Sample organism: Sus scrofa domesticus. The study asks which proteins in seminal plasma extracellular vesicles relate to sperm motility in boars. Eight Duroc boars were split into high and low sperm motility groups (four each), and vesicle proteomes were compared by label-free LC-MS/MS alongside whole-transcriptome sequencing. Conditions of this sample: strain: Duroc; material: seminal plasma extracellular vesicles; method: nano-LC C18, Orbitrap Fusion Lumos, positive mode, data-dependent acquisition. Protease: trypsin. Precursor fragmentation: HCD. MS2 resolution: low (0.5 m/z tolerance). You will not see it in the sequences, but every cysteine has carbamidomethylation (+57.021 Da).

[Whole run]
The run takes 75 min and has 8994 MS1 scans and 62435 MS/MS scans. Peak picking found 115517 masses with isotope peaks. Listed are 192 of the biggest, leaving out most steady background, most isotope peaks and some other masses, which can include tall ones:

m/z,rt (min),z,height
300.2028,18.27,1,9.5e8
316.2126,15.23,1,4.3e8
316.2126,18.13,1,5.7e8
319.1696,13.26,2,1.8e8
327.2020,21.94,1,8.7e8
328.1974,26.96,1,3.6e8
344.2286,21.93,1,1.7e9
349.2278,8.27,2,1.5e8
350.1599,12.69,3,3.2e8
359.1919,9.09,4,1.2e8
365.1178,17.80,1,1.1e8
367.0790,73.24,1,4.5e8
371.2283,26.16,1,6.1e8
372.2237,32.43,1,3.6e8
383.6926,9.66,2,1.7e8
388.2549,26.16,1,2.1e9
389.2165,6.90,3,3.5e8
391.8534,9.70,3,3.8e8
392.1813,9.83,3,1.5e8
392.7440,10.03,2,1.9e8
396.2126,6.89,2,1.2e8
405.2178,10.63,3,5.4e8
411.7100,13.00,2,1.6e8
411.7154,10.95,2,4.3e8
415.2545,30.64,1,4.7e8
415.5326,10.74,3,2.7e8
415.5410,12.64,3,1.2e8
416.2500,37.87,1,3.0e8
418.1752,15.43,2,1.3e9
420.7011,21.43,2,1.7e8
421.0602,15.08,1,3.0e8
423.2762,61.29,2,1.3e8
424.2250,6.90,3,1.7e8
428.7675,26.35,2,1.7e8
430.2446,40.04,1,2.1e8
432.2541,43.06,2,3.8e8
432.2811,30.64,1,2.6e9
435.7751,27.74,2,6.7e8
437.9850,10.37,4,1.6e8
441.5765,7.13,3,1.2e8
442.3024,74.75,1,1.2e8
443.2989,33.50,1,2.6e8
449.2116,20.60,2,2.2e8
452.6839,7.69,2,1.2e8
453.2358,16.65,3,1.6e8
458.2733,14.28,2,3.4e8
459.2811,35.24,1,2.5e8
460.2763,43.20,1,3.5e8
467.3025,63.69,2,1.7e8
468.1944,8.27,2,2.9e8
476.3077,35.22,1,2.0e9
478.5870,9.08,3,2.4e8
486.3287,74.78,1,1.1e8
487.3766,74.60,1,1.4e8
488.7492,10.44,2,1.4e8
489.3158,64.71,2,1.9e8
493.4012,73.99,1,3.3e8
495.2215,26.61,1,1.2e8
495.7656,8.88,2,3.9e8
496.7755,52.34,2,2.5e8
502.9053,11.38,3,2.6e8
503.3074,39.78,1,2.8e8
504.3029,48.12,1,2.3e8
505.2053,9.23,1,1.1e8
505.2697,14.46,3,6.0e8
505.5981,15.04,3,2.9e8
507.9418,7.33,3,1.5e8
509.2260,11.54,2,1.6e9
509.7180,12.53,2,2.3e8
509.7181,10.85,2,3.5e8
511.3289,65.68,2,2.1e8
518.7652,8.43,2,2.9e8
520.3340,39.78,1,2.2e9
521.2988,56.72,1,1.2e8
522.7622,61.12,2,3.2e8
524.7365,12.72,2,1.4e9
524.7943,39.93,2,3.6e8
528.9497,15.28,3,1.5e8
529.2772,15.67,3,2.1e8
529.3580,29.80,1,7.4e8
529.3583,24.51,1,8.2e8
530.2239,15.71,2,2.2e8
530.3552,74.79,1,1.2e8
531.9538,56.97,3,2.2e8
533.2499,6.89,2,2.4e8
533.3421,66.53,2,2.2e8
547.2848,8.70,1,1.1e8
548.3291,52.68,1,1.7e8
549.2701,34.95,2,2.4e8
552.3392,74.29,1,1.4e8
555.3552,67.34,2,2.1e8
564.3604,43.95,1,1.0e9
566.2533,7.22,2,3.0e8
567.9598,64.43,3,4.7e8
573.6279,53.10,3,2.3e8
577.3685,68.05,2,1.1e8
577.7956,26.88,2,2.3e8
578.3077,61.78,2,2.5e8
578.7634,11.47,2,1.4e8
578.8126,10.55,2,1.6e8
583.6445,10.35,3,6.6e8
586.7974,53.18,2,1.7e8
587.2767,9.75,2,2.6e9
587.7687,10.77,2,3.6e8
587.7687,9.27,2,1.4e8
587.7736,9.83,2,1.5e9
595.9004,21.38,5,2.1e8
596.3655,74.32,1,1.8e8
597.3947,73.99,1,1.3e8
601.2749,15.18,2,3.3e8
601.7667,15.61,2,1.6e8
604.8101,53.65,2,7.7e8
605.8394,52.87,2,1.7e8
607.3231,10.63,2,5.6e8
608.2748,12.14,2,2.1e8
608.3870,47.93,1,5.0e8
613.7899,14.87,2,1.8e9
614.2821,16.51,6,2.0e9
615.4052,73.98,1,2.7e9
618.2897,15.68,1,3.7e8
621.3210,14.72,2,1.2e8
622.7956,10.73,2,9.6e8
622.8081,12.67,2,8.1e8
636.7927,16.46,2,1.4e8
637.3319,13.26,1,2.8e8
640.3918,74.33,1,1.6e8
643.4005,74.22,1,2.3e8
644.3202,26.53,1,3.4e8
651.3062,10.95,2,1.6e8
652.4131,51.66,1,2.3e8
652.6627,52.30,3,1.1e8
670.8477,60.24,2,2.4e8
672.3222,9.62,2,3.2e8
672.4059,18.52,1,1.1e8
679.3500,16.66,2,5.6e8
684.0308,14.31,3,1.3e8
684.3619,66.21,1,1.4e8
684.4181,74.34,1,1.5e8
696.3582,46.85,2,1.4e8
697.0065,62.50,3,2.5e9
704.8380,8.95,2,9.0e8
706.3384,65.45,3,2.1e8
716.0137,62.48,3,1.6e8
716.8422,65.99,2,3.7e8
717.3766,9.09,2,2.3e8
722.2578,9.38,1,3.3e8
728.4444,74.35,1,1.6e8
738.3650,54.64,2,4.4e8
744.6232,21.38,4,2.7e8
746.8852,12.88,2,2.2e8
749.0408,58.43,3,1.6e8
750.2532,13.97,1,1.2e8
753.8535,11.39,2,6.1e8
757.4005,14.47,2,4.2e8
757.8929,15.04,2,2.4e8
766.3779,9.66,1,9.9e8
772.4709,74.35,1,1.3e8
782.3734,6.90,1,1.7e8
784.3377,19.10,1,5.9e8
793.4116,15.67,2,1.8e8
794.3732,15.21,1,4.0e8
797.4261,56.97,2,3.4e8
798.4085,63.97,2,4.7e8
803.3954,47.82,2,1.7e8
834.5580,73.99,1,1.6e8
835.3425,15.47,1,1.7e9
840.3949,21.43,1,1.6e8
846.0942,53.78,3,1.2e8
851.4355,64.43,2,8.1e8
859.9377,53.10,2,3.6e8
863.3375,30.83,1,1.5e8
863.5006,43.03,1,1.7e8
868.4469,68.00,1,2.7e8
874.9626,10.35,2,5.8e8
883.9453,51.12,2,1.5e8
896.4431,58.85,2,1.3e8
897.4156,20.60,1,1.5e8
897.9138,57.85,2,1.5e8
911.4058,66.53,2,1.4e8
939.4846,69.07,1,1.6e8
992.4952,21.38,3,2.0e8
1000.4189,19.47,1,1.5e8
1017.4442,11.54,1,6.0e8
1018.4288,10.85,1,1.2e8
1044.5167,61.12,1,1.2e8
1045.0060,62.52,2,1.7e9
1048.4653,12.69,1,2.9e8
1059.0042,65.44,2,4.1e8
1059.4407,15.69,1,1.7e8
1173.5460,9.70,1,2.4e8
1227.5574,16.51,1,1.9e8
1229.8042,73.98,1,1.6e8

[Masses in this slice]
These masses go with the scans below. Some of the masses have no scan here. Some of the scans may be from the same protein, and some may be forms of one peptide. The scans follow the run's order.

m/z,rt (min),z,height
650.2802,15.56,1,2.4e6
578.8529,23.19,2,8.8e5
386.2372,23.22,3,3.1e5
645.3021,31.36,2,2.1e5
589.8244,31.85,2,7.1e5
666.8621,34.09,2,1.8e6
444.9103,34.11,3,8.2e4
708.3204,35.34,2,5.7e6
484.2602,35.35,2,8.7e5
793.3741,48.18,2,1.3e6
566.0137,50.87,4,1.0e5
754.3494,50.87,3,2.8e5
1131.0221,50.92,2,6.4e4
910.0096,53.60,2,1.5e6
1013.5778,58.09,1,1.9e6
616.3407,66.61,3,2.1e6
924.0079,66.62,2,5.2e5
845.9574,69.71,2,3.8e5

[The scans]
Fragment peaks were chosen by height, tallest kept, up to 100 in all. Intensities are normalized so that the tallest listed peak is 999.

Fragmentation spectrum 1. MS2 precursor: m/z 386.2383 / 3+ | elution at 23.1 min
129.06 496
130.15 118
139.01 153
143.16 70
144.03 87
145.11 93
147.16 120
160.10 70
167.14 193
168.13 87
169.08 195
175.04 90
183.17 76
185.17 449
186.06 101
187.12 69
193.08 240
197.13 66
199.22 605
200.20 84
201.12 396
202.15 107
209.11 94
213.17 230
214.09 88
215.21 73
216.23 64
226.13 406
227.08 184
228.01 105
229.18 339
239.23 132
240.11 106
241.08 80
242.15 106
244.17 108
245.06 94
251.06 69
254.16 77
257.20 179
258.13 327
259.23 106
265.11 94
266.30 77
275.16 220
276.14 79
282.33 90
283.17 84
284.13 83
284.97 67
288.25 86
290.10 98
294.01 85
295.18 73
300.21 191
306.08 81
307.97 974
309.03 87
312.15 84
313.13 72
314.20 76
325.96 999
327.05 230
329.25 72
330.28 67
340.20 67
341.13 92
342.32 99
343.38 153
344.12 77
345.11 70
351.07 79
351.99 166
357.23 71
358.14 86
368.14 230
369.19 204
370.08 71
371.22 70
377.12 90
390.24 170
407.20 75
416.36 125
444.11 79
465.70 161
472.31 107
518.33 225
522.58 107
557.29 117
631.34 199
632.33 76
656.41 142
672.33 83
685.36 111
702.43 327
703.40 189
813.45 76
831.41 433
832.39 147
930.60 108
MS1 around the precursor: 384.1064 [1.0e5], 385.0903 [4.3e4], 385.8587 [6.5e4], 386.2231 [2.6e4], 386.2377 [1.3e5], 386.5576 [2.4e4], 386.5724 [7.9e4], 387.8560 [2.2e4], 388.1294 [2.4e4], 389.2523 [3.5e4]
Putative IDs:
1. IIVEALKDQK, 0.99
Ions assigned: 147.16 y1; 275.16 y2; 390.24 y3; 518.33 y4; 631.34 y5; 702.43 y6; 831.41 y7; 416.36 y7^2; 930.60 y8; 465.70 y8^2; 522.58 y9^2; 129.06 y1-18; 258.13 y2-17; 813.45 y7-18; 407.20 y7-18^2; 209.11 b2-18; 199.22 a2; 632.33 y5+i; 703.40 y6+i; 832.39 y7+i

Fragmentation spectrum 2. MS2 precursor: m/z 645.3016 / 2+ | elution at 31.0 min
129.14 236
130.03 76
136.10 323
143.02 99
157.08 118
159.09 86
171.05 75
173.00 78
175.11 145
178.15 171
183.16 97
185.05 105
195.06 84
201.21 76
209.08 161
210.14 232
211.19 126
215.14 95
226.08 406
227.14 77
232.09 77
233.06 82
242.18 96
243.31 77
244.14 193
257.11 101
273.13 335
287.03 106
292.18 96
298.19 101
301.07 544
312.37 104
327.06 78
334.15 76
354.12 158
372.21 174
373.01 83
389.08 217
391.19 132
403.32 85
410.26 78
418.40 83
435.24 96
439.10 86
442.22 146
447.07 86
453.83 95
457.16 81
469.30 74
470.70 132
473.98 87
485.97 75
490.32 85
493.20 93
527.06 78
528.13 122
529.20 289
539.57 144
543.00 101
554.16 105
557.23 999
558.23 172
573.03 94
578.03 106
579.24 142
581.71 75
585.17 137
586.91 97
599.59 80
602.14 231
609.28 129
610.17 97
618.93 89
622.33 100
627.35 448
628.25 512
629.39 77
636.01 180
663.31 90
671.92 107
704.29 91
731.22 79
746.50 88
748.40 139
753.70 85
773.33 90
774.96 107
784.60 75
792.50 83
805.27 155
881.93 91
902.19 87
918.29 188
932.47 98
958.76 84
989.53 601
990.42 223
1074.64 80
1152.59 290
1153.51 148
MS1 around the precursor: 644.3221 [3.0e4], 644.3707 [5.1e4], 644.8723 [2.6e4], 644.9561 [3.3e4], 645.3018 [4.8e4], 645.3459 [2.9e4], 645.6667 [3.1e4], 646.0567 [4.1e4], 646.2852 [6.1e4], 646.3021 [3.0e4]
Putative IDs:
1. HYAIGEEWER, 0.99
Ions assigned: 175.11 y1; 490.32 y3; 748.40 y5; 805.27 y6; 403.32 y6^2; 918.29 y7; 989.53 y8; 1152.59 y9; 301.07 b2; 372.21 b3; 157.08 y1-18; 731.22 y5-17; 354.12 b3-18; 273.13 a2; 457.16 a4; 136.10 imm Y; 159.09 imm W; 990.42 y8+i; 1153.51 y9+i

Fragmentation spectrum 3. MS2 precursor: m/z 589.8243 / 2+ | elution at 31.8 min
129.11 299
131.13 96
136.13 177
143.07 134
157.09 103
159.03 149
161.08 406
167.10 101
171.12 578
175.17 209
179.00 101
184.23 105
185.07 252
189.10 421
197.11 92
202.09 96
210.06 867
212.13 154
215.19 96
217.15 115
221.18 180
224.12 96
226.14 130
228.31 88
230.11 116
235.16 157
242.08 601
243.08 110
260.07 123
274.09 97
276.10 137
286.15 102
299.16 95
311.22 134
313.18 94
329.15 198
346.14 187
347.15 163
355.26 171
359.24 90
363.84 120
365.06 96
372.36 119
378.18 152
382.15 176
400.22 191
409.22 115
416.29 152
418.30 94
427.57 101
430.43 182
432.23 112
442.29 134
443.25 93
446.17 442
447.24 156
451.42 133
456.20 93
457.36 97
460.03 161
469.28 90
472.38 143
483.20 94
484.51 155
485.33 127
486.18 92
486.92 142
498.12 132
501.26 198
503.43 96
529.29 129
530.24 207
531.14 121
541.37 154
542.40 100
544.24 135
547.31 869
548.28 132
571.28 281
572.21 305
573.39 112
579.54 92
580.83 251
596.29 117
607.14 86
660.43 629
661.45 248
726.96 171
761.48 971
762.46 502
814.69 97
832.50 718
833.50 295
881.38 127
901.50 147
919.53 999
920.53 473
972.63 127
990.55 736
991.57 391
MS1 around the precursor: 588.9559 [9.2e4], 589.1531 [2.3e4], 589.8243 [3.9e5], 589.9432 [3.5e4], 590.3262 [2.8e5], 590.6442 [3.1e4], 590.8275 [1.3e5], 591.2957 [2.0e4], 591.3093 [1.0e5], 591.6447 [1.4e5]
Putative IDs:
1. TSASATLTGLTR, 0.99
Ions assigned: 175.17 y1; 276.10 y2; 446.17 y4; 547.31 y5; 660.43 y6; 761.48 y7; 832.50 y8; 919.53 y9; 990.55 y10; 189.10 b2; 260.07 b3; 347.15 b4; 418.30 b5; 157.09 y1-18; 529.29 y5-18; 901.50 y9-18; 171.12 b2-18; 242.08 b3-18; 329.15 b4-18; 400.22 b5-18; 501.26 b6-18; 161.08 a2; 580.83 parent-18^2; 447.24 y4+i; 548.28 y5+i; 661.45 y6+i; 762.46 y7+i; 833.50 y8+i; 920.53 y9+i; 991.57 y10+i

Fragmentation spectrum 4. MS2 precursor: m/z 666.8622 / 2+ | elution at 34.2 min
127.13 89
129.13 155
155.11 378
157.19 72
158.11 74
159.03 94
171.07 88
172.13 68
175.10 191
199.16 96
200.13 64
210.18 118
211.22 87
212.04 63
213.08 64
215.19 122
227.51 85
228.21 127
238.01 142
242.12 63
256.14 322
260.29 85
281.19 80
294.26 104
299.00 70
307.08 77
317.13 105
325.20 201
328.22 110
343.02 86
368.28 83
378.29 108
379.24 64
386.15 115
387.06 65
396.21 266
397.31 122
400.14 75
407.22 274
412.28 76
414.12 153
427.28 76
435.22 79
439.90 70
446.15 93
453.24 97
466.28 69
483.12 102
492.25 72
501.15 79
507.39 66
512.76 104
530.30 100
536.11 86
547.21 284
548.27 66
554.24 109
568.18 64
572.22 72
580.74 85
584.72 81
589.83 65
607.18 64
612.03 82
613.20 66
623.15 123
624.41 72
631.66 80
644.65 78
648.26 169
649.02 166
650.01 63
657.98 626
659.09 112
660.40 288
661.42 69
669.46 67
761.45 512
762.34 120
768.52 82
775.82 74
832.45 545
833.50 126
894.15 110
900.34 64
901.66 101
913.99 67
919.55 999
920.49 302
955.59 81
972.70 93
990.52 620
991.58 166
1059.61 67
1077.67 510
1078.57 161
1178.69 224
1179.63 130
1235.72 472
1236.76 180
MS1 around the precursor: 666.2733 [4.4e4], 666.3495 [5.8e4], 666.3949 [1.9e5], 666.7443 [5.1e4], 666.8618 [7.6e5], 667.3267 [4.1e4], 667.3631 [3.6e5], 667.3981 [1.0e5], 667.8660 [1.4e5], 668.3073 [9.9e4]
Relative to scan 3, this peptide measures about 154.08 Da heavier. Recurring here: scan 3's y1, y4, y5, y6, y7, y8, y9 and y10. Moved by the same mass: scan 3's b2 to 343.02 (b4 here), b3 to 414.12 (b5 here), b4 to 501.15 (b6 here), b5 to 572.22 (b7 here).
Putative IDs:
1. PGTSASATLTGLTR, 0.99
Ions assigned: 175.10 y1; 446.15 y4; 547.21 y5; 660.40 y6; 761.45 y7; 832.45 y8; 919.55 y9; 990.52 y10; 1077.67 y11; 1178.69 y12; 589.83 y12^2; 1235.72 y13; 155.11 b2; 256.14 b3; 343.02 b4; 414.12 b5; 501.15 b6; 572.22 b7; 157.19 y1-18; 158.11 y1-17; 1059.61 y11-18; 325.20 b4-18; 396.21 b5-18; 483.12 b6-18; 554.24 b7-18; 127.13 a2; 228.21 a3; 386.15 a5; 530.30 y5-17 or y11-18^2; 657.98 parent-18^2; 548.27 y5+i; 661.42 y6+i; 762.34 y7+i; 833.50 y8+i; 920.49 y9+i; 991.58 y10+i; 1078.57 y11+i; 1179.63 y12+i; 1236.76 y13+i

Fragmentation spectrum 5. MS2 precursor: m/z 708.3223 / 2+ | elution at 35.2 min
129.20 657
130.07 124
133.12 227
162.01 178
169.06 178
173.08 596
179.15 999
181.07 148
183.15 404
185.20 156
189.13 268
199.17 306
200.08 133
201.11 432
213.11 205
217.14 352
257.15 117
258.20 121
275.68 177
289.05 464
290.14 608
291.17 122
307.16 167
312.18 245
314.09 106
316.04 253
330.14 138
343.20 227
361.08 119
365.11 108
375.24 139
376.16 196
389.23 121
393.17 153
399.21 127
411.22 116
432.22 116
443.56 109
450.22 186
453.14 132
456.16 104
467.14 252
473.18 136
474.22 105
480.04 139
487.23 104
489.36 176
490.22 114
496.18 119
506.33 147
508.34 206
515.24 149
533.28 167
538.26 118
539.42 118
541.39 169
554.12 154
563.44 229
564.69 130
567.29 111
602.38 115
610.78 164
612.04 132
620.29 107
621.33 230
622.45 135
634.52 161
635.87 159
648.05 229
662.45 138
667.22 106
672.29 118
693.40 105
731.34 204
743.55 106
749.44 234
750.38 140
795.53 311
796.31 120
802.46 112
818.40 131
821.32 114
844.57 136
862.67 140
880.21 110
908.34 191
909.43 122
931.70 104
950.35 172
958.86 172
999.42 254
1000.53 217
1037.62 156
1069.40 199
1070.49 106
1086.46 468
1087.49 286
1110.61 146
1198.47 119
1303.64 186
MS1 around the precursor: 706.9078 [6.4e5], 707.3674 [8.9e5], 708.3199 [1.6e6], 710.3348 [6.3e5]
Putative IDs:
1. LSESGFKLSCQC, 0.99
Ions assigned: 179.15 y1; 307.16 y2; 467.14 y3; 554.12 y4; 667.22 y5; 795.53 y6; 999.42 y8; 1086.46 y9; 201.11 b2; 330.14 b3; 474.22 b5; 621.33 b6; 749.44 b7; 289.05 y2-18; 290.14 y2-17; 1198.47 y10-17; 183.15 b2-18; 312.18 b3-18; 399.21 b4-18; 456.16 b5-18; 844.57 b8-18; 173.08 a2; 389.23 a4; 750.38 b7+i; 1087.49 y9+i

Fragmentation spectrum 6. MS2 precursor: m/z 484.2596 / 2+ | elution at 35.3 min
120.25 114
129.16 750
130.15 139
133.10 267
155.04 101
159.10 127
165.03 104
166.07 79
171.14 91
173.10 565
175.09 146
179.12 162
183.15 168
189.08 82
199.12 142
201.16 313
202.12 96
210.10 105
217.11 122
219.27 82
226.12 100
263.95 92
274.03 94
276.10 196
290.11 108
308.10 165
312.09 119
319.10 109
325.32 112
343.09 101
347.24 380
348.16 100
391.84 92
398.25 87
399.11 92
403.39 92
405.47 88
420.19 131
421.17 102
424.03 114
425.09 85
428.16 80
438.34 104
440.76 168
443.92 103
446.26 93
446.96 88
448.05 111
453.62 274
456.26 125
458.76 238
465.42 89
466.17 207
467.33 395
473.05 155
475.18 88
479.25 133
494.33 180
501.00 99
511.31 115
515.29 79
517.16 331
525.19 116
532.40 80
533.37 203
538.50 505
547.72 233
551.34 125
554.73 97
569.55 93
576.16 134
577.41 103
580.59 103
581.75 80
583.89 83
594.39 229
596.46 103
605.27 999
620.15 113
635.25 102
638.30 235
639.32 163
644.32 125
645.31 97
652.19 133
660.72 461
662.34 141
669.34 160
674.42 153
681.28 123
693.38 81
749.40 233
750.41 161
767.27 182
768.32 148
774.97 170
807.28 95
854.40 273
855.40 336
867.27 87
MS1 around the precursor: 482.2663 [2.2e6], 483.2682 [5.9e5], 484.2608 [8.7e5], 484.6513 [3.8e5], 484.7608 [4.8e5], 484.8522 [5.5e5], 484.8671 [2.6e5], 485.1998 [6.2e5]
Compared with scan 5, the neutral mass is about 448.13 Da lighter. The two peak together, so the shorter may have broken off the longer in the ion source. Shared peaks include that scan's b2 and b7. Shifted by that mass: scan 5's y6 to 347.24 (y3 here), y8 to 551.34 (y5 here), y9 to 638.30 (y6 here).
Putative IDs:
1. LSESGFKLS, 0.99
Ions assigned: 347.24 y3; 494.33 y4; 551.34 y5; 638.30 y6; 854.40 y8; 428.16 y8^2; 201.16 b2; 749.40 b7; 183.15 b2-18; 312.09 b3-18; 456.26 b5-18; 173.10 a2; 475.18 parent-18^2

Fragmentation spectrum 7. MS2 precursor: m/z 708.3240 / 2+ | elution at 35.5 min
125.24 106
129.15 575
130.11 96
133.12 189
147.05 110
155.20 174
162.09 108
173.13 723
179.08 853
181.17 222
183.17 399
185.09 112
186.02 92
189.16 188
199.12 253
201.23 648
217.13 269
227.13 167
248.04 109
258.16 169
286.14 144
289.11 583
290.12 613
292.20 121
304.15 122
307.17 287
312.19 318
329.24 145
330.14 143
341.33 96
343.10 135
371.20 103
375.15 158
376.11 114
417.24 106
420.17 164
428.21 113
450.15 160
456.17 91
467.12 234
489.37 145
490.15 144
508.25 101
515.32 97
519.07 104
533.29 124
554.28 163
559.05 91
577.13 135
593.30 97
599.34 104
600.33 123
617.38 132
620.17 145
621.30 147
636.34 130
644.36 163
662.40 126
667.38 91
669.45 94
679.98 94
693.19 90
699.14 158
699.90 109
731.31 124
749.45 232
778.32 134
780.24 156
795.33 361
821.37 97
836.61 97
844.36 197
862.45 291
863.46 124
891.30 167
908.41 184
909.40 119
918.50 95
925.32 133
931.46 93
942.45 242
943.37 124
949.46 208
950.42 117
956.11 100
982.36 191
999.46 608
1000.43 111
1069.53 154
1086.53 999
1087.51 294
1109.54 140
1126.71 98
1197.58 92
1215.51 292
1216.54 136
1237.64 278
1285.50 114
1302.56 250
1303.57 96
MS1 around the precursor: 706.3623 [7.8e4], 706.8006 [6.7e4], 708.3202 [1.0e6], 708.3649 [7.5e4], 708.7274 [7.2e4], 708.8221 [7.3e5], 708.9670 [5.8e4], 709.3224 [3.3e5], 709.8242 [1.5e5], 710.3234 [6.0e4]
Same precursor as scan 5 and at about the same time. The peaks in common include that scan's y1, y2, y3, y4, y5, y6, y8 and y9.
Putative IDs:
1. LSESGFKLSCQC, 0.99
Ions assigned: 179.08 y1; 307.17 y2; 467.12 y3; 554.28 y4; 667.38 y5; 795.33 y6; 942.45 y7; 999.46 y8; 1086.53 y9; 1215.51 y10; 1302.56 y11; 201.23 b2; 417.24 b4; 621.30 b6; 749.45 b7; 862.45 b8; 949.46 b9; 1109.54 b10; 1237.64 b11; 289.11 y2-18; 290.12 y2-17; 450.15 y3-17; 778.32 y6-17; 1285.50 y11-17; 183.17 b2-18; 312.19 b3-18; 456.17 b5-18; 173.13 a2; 863.46 b8+i; 943.37 y7+i; 950.42 b9+i; 1000.43 y8+i; 1087.51 y9+i; 1216.54 y10+i; 1303.57 y11+i

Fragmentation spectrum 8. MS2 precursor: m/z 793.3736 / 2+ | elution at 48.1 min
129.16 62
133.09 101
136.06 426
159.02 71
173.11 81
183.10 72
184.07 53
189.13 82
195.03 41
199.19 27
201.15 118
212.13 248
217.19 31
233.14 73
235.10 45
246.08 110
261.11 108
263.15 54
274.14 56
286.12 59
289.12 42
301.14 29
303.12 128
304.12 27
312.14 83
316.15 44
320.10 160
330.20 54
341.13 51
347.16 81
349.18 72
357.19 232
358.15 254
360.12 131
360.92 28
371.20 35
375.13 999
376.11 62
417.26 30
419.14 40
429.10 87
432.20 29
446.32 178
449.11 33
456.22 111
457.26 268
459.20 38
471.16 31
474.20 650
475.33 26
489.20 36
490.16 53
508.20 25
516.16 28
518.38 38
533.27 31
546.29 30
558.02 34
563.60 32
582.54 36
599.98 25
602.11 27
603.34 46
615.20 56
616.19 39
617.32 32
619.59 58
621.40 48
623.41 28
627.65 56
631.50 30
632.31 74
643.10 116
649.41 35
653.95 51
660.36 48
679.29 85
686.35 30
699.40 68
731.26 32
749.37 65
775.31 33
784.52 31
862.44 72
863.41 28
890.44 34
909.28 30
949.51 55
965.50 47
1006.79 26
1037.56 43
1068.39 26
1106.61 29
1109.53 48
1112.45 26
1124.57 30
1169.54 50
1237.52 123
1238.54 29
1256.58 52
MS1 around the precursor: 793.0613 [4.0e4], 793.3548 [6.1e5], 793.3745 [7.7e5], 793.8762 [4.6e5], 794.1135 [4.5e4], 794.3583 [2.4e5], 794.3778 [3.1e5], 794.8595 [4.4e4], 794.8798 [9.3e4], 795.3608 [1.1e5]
Relative to scan 7, the neutral mass is about 170.10 Da heavier. Shared peaks include that scan's b2, b4, b6, b7, b8, b9, b10 and b11. Shifted by that mass: scan 7's y1 to 349.18 (y3 here), y6 to 965.50 (y8 here), y7 to 1112.45 (y9 here), y8 to 1169.54 (y10 here), y9 to 1256.58 (y11 here).
Putative IDs:
1. LSESGFKLSCQCLG, 0.99
Ions assigned: 189.13 y2; 349.18 y3; 965.50 y8; 1112.45 y9; 1169.54 y10; 1256.58 y11; 201.15 b2; 330.20 b3; 417.26 b4; 474.20 b5; 621.40 b6; 749.37 b7; 375.13 b7^2; 862.44 b8; 949.51 b9; 1109.53 b10; 1237.52 b11; 459.20 y4-18; 183.10 b2-18; 312.14 b3-18; 456.22 b5-18; 603.34 b6-18; 173.11 a2; 446.32 a5; 475.33 b5+i; 863.41 b8+i

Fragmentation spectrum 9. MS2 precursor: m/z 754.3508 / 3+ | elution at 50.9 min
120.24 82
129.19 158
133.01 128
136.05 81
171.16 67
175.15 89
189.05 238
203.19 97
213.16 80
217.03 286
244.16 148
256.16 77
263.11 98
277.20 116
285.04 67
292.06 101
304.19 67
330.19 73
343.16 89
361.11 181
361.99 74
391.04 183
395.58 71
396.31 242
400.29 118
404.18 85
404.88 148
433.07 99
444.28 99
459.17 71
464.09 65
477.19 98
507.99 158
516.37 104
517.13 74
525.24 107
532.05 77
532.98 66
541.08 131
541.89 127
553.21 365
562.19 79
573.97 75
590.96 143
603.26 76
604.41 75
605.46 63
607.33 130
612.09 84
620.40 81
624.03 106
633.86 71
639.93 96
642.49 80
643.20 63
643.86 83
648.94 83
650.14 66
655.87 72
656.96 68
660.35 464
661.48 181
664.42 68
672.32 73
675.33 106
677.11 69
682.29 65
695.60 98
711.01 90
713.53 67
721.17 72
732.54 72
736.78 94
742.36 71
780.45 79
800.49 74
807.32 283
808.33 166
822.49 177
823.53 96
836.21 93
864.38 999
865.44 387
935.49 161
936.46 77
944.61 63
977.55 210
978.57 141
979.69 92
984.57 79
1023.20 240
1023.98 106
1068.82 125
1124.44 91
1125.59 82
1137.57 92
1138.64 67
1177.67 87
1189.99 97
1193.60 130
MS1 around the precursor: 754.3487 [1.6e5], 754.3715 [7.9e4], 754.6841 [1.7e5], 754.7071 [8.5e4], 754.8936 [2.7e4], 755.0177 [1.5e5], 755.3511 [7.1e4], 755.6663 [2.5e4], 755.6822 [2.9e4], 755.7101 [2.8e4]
Putative IDs:
1. SESGFKLSCQCLGFGSGHFR, 0.99
Ions assigned: 175.15 y1; 459.17 y3; 516.37 y4; 603.26 y5; 660.35 y6; 807.32 y7; 404.18 y7^2; 864.38 y8; 977.55 y9; 1137.57 y10; 1023.20 y18^2; 217.03 b2; 361.11 b4; 1124.44 b10; 189.05 a2; 661.48 y6+i; 808.33 y7+i; 865.44 y8+i; 978.57 y9+i; 1125.59 b10+i; 1138.64 y10+i

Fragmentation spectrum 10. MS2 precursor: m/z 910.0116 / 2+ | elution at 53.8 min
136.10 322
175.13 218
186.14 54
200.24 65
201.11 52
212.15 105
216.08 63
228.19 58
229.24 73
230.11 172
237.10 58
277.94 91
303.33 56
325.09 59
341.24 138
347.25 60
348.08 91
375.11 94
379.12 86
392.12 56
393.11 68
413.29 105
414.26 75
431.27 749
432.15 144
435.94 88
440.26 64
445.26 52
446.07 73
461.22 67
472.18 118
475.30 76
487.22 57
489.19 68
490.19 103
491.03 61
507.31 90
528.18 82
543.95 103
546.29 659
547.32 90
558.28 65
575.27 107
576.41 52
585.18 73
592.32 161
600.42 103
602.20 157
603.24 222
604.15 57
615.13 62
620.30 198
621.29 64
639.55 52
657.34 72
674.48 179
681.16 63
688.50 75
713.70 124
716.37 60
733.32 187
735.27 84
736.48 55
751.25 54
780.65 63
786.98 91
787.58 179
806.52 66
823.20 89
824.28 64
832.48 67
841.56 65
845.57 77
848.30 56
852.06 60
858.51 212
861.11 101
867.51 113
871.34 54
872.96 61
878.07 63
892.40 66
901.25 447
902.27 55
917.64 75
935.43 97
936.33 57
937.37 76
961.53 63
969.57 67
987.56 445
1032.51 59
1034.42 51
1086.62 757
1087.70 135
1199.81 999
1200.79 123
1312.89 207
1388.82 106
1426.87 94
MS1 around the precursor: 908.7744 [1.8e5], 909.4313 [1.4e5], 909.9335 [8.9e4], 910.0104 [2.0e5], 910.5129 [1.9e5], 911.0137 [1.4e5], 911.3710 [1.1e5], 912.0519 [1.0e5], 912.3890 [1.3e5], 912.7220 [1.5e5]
Putative IDs:
1. GATYNIIVEALKDQKR, 0.99
Ions assigned: 175.13 y1; 303.33 y2; 431.27 y3; 546.29 y4; 674.48 y5; 787.58 y6; 858.51 y7; 987.56 y8; 1086.62 y9; 543.95 y9^2; 1199.81 y10; 600.42 y10^2; 1312.89 y11; 1426.87 y12; 230.11 b3; 393.11 b4; 507.31 b5; 620.30 b6; 733.32 b7; 832.48 b8; 961.53 b9; 1032.51 b10; 1388.82 b13; 823.20 b15^2; 413.29 y3-18; 657.34 y5-17; 841.56 y7-17; 969.57 y8-18; 212.15 b3-18; 375.11 b4-18; 489.19 b5-18; 490.19 b5-17; 602.20 b6-18; 603.24 b6-17; 716.37 b7-17; 592.32 a6; 901.25 parent-18^2; 136.10 imm Y; 432.15 y3+i; 547.32 y4+i; 604.15 b6-17+i; 621.29 b6+i; 1087.70 y9+i; 1200.79 y10+i

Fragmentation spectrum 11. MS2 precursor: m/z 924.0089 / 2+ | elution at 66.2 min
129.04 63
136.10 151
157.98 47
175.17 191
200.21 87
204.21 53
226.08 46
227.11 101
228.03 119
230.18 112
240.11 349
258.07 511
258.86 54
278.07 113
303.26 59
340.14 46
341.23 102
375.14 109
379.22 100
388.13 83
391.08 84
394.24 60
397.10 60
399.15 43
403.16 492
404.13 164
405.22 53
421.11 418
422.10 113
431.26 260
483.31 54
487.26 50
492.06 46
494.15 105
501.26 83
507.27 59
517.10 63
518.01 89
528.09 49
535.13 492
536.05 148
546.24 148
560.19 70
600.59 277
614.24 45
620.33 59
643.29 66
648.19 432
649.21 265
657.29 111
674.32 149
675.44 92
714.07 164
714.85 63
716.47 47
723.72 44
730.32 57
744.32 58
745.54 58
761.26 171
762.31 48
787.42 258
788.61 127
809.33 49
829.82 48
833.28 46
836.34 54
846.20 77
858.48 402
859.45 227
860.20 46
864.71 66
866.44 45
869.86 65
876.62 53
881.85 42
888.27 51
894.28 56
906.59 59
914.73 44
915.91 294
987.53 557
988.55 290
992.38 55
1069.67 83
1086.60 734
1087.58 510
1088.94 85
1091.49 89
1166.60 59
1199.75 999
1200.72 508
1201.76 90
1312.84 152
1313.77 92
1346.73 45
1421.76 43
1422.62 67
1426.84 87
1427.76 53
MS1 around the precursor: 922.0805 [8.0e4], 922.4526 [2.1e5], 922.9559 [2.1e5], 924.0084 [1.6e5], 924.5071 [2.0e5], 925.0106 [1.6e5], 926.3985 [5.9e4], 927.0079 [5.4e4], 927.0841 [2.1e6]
Putative IDs: not identified

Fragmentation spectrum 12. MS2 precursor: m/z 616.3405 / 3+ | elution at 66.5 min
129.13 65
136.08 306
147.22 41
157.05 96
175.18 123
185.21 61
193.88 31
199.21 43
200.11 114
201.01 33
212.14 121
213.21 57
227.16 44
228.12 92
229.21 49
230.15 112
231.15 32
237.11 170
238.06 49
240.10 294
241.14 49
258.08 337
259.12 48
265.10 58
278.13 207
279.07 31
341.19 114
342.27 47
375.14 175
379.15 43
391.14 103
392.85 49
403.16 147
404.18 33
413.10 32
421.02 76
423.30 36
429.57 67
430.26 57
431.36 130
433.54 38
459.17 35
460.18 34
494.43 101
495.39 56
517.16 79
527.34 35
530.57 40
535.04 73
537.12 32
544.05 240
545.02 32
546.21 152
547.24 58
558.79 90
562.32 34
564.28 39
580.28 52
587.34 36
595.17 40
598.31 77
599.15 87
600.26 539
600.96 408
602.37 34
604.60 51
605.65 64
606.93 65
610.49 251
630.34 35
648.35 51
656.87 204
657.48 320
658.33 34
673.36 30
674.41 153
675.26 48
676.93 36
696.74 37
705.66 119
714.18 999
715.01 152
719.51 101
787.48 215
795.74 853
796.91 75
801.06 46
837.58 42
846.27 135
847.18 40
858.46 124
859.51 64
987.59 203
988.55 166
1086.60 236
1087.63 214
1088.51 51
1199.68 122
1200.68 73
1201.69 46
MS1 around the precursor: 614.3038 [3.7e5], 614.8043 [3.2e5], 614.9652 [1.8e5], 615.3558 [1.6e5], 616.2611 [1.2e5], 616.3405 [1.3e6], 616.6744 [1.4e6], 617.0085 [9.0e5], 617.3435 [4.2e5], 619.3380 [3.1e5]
Against scan 10, the neutral mass is about 27.99 Da heavier. Recurring here: scan 10's y5, y6, y7, y8, y9, y9^2, y10 and y10^2. Shifted by that mass: scan 10's b3 to 258.08.
Putative IDs:
1. (fo)-GATYNIIVEALKDQKR, 0.80
2. none of these, 0.20
Ions assigned: 175.18 y1; 431.36 y3; 546.21 y4; 674.41 y5; 787.48 y6; 858.46 y7; 987.59 y8; 494.43 y8^2; 1086.60 y9; 544.05 y9^2; 1199.68 y10; 600.26 y10^2; 656.87 y11^2; 714.18 y12^2; 795.74 y13^2; 846.27 y14^2; 157.05 b2; 258.08 b3; 240.10 b3-18; 403.16 b4-18; 517.16 b5-18; 630.34 b6-18; 129.13 a2; 230.15 a3; 610.49 parent-18^3; 136.08 imm Y; 404.18 b4-18+i; 547.24 y4+i; 675.26 y5+i; 859.51 y7+i; 1200.68 y10+i

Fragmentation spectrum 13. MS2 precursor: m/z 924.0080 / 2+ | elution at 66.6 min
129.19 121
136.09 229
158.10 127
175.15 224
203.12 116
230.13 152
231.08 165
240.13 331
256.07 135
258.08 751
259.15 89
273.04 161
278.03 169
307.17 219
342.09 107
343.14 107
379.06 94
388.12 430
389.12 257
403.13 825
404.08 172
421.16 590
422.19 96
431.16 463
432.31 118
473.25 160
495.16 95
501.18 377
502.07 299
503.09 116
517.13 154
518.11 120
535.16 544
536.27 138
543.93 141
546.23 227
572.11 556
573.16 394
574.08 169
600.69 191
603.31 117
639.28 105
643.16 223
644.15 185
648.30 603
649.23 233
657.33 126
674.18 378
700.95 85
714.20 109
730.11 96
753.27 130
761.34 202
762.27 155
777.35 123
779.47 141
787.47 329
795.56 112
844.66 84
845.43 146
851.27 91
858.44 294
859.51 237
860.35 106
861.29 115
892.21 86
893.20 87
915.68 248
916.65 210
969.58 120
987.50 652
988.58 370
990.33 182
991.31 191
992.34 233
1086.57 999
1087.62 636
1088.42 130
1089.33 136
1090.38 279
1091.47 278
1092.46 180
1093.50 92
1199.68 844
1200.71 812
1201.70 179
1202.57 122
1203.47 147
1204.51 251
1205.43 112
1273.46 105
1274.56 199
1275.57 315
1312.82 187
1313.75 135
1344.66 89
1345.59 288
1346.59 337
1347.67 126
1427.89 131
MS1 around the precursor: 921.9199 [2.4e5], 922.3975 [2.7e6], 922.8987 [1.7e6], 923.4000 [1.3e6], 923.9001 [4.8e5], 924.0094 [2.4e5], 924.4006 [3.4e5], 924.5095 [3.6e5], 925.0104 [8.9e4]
Relative to scan 10, this peptide measures about 27.99 Da heavier. The peaks in common include scan 10's y5, y6, y7, y8, y9, y9^2, y10 and y11. Moved by the same mass: that scan's b3 to 258.08, b4 to 421.16, b5 to 535.16, b6 to 648.30, b7 to 761.34.
Putative IDs:
1. (fo)-GATYNIIVEALKDQKR, 0.85
2. GAT(fo)YNIIVEALKDQKR, 0.05
Same sequence; the site is what is uncertain.
Ions assigned (first sequence): 175.15 y1; 431.16 y3; 546.23 y4; 674.18 y5; 787.47 y6; 858.44 y7; 987.50 y8; 1086.57 y9; 543.93 y9^2; 1199.68 y10; 1312.82 y11; 795.56 y13^2; 258.08 b3; 421.16 b4; 535.16 b5; 648.30 b6; 761.34 b7; 240.13 b3-18; 403.13 b4-18; 517.13 b5-18; 230.13 a3; 657.33 y5-17 or y11^2; 136.09 imm Y; 404.08 b4-18+i; 422.19 b4+i; 432.31 y3+i; 536.27 b5+i; 649.23 b6+i; 988.58 y8+i; 1087.62 y9+i; 1313.75 y11+i

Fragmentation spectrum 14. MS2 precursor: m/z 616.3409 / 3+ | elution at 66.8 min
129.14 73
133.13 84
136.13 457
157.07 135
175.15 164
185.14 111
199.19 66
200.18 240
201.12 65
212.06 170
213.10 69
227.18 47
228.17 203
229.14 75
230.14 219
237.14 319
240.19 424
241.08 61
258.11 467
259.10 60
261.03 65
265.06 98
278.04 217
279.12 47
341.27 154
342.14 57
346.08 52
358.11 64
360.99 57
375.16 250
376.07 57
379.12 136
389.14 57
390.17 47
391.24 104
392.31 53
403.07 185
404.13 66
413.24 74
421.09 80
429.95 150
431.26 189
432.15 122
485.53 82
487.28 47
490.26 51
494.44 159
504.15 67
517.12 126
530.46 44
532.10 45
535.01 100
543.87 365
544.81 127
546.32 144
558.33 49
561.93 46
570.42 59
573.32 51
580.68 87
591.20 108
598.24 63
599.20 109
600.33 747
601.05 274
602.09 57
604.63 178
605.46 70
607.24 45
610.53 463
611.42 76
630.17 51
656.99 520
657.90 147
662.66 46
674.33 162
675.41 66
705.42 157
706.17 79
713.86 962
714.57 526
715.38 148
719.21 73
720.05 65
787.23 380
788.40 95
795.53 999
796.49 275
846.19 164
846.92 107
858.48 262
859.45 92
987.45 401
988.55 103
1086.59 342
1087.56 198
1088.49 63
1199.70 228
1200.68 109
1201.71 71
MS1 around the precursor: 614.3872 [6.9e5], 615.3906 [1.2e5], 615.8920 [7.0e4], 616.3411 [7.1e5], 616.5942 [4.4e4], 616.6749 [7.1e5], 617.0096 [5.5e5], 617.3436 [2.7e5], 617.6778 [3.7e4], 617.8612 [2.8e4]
Same neutral mass as scan 13, at another charge and at about the same time. Recurring here: that scan's y4, y5, y7, y8, y9, y9^2, y10 and y13^2.
Putative IDs:
1. (fo)-GATYNIIVEALKDQKR, 0.90
Ions assigned: 175.15 y1; 431.26 y3; 546.32 y4; 674.33 y5; 858.48 y7; 429.95 y7^2; 987.45 y8; 494.44 y8^2; 1086.59 y9; 543.87 y9^2; 1199.70 y10; 600.33 y10^2; 656.99 y11^2; 713.86 y12^2; 795.53 y13^2; 846.19 y14^2; 157.07 b2; 258.11 b3; 421.09 b4; 413.24 y3-18; 403.07 b4-18; 517.12 b5-18; 630.17 b6-18; 230.14 a3; 610.53 parent-18^3; 136.13 imm Y; 404.13 b4-18+i; 675.41 y5+i; 859.45 y7+i; 988.55 y8+i; 1087.56 y9+i; 1200.68 y10+i

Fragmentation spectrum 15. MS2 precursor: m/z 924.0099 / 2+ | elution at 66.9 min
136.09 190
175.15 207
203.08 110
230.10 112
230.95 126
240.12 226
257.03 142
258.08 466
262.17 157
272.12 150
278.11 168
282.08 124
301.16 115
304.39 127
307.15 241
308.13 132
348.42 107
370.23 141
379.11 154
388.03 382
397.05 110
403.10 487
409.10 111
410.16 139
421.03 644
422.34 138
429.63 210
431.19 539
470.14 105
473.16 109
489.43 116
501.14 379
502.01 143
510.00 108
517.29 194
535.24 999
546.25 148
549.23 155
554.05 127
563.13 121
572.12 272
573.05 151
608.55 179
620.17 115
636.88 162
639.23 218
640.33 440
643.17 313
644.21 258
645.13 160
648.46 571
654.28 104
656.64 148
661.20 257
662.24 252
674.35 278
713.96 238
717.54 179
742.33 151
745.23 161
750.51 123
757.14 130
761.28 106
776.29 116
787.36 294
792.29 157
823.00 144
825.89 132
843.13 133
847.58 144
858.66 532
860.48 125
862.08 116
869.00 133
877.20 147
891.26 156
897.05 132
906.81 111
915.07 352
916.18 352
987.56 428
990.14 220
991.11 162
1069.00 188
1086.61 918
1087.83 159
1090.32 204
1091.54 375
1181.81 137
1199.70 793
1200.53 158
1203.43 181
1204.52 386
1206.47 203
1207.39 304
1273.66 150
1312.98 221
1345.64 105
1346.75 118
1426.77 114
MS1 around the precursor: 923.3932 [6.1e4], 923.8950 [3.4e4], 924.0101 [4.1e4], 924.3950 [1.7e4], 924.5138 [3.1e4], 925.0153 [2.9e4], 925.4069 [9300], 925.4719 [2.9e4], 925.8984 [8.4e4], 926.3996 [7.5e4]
The same precursor as scan 13 and at about the same time. The peaks in common include scan 13's y3, y4, y5, y6, y7, y8, y9 and y10.
Putative IDs:
1. (fo)-GATYNIIVEALKDQKR, 0.90
Ions assigned: 175.15 y1; 431.19 y3; 546.25 y4; 674.35 y5; 787.36 y6; 858.66 y7; 987.56 y8; 1086.61 y9; 1199.70 y10; 1426.77 y12; 713.96 y12^2; 258.08 b3; 421.03 b4; 535.24 b5; 761.28 b7; 860.48 b8; 240.12 b3-18; 403.10 b4-18; 517.29 b5-18; 230.10 a3; 915.07 parent-18^2; 136.09 imm Y; 1200.53 y10+i

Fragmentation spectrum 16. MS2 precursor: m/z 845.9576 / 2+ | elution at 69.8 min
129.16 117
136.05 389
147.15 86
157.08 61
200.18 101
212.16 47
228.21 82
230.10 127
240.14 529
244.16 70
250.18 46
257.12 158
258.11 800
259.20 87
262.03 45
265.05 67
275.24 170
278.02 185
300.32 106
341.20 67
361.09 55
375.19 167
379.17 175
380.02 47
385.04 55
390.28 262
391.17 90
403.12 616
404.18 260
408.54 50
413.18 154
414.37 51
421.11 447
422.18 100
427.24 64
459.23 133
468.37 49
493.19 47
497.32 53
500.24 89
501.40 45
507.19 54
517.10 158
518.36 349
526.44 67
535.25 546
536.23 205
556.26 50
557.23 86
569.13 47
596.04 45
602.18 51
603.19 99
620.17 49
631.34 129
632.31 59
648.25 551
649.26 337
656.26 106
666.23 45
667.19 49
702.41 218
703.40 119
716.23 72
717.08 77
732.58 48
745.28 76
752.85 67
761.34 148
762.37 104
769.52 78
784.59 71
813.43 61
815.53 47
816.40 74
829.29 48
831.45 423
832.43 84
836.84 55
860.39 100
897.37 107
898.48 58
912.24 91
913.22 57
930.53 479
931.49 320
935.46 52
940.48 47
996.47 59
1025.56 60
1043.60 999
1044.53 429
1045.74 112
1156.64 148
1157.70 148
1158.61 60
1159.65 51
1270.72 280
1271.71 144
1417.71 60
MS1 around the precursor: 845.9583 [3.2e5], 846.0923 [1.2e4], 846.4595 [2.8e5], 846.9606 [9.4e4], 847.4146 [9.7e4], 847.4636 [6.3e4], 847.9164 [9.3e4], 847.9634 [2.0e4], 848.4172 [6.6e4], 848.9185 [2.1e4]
Relative to scan 14, this peptide measures about 156.10 Da lighter. Recurring here: that scan's b2, b3 and b4. Moved by the same mass: that scan's y3 to 275.24 (y2 here), y4 to 390.28 (y3 here), y5 to 518.36 (y4 here), y7 to 702.41 (y6 here), y8 to 831.45 (y7 here).
Putative IDs:
1. (fo)-GATYNIIVEALKDQK, 0.90
Ions assigned: 147.15 y1; 275.24 y2; 390.28 y3; 518.36 y4; 631.34 y5; 702.41 y6; 831.45 y7; 930.53 y8; 1043.60 y9; 1156.64 y10; 1270.72 y11; 157.08 b2; 258.11 b3; 421.11 b4; 535.25 b5; 648.25 b6; 761.34 b7; 860.39 b8; 257.12 y2-18; 500.24 y4-18; 813.43 y7-18; 1025.56 y9-18; 240.14 b3-18; 403.12 b4-18; 517.10 b5-18; 230.10 a3; 507.19 a5; 129.16 a2 or y1-18; 136.05 imm Y; 391.17 y3+i; 422.18 b4+i; 536.23 b5+i; 632.31 y5+i; 703.40 y6+i; 832.43 y7+i; 931.49 y8+i; 1044.53 y9+i; 1271.71 y11+i

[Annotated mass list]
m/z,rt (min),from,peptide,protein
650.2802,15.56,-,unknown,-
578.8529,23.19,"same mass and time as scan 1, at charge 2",IIVEALKDQK,FN1
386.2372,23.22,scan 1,IIVEALKDQK,FN1
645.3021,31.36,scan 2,HYAIGEEWER,FN1
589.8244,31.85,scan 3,TSASATLTGLTR,FN1
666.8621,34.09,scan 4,PGTSASATLTGLTR,FN1
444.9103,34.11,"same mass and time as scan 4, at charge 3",PGTSASATLTGLTR,FN1
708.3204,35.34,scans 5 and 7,LSESGFKLSCQC,FN1
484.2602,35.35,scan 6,LSESGFKLS,FN1
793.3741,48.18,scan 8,LSESGFKLSCQCLG,FN1
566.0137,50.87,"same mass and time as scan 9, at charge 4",SESGFKLSCQCLGFGSGHFR,FN1
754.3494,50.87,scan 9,SESGFKLSCQCLGFGSGHFR,FN1
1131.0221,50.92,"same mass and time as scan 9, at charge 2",SESGFKLSCQCLGFGSGHFR,FN1
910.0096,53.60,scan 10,GATYNIIVEALKDQKR,FN1
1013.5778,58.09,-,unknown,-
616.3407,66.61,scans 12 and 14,(fo)-GATYNIIVEALKDQKR,FN1
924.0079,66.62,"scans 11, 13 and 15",(fo)-GATYNIIVEALKDQKR,FN1
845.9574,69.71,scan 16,(fo)-GATYNIIVEALKDQK,FN1

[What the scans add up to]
- Scans 1, 2, 3, 4, 5, 6, 7, 8, 9, 10, 13, 14, 15 and 16: 10 peptides of Fibronectin (FN1, A0A8D1VDG8). These scans cover residues 2243-2272 and 2306-2336 of its 2478 residues. Scan 12 may belong here too.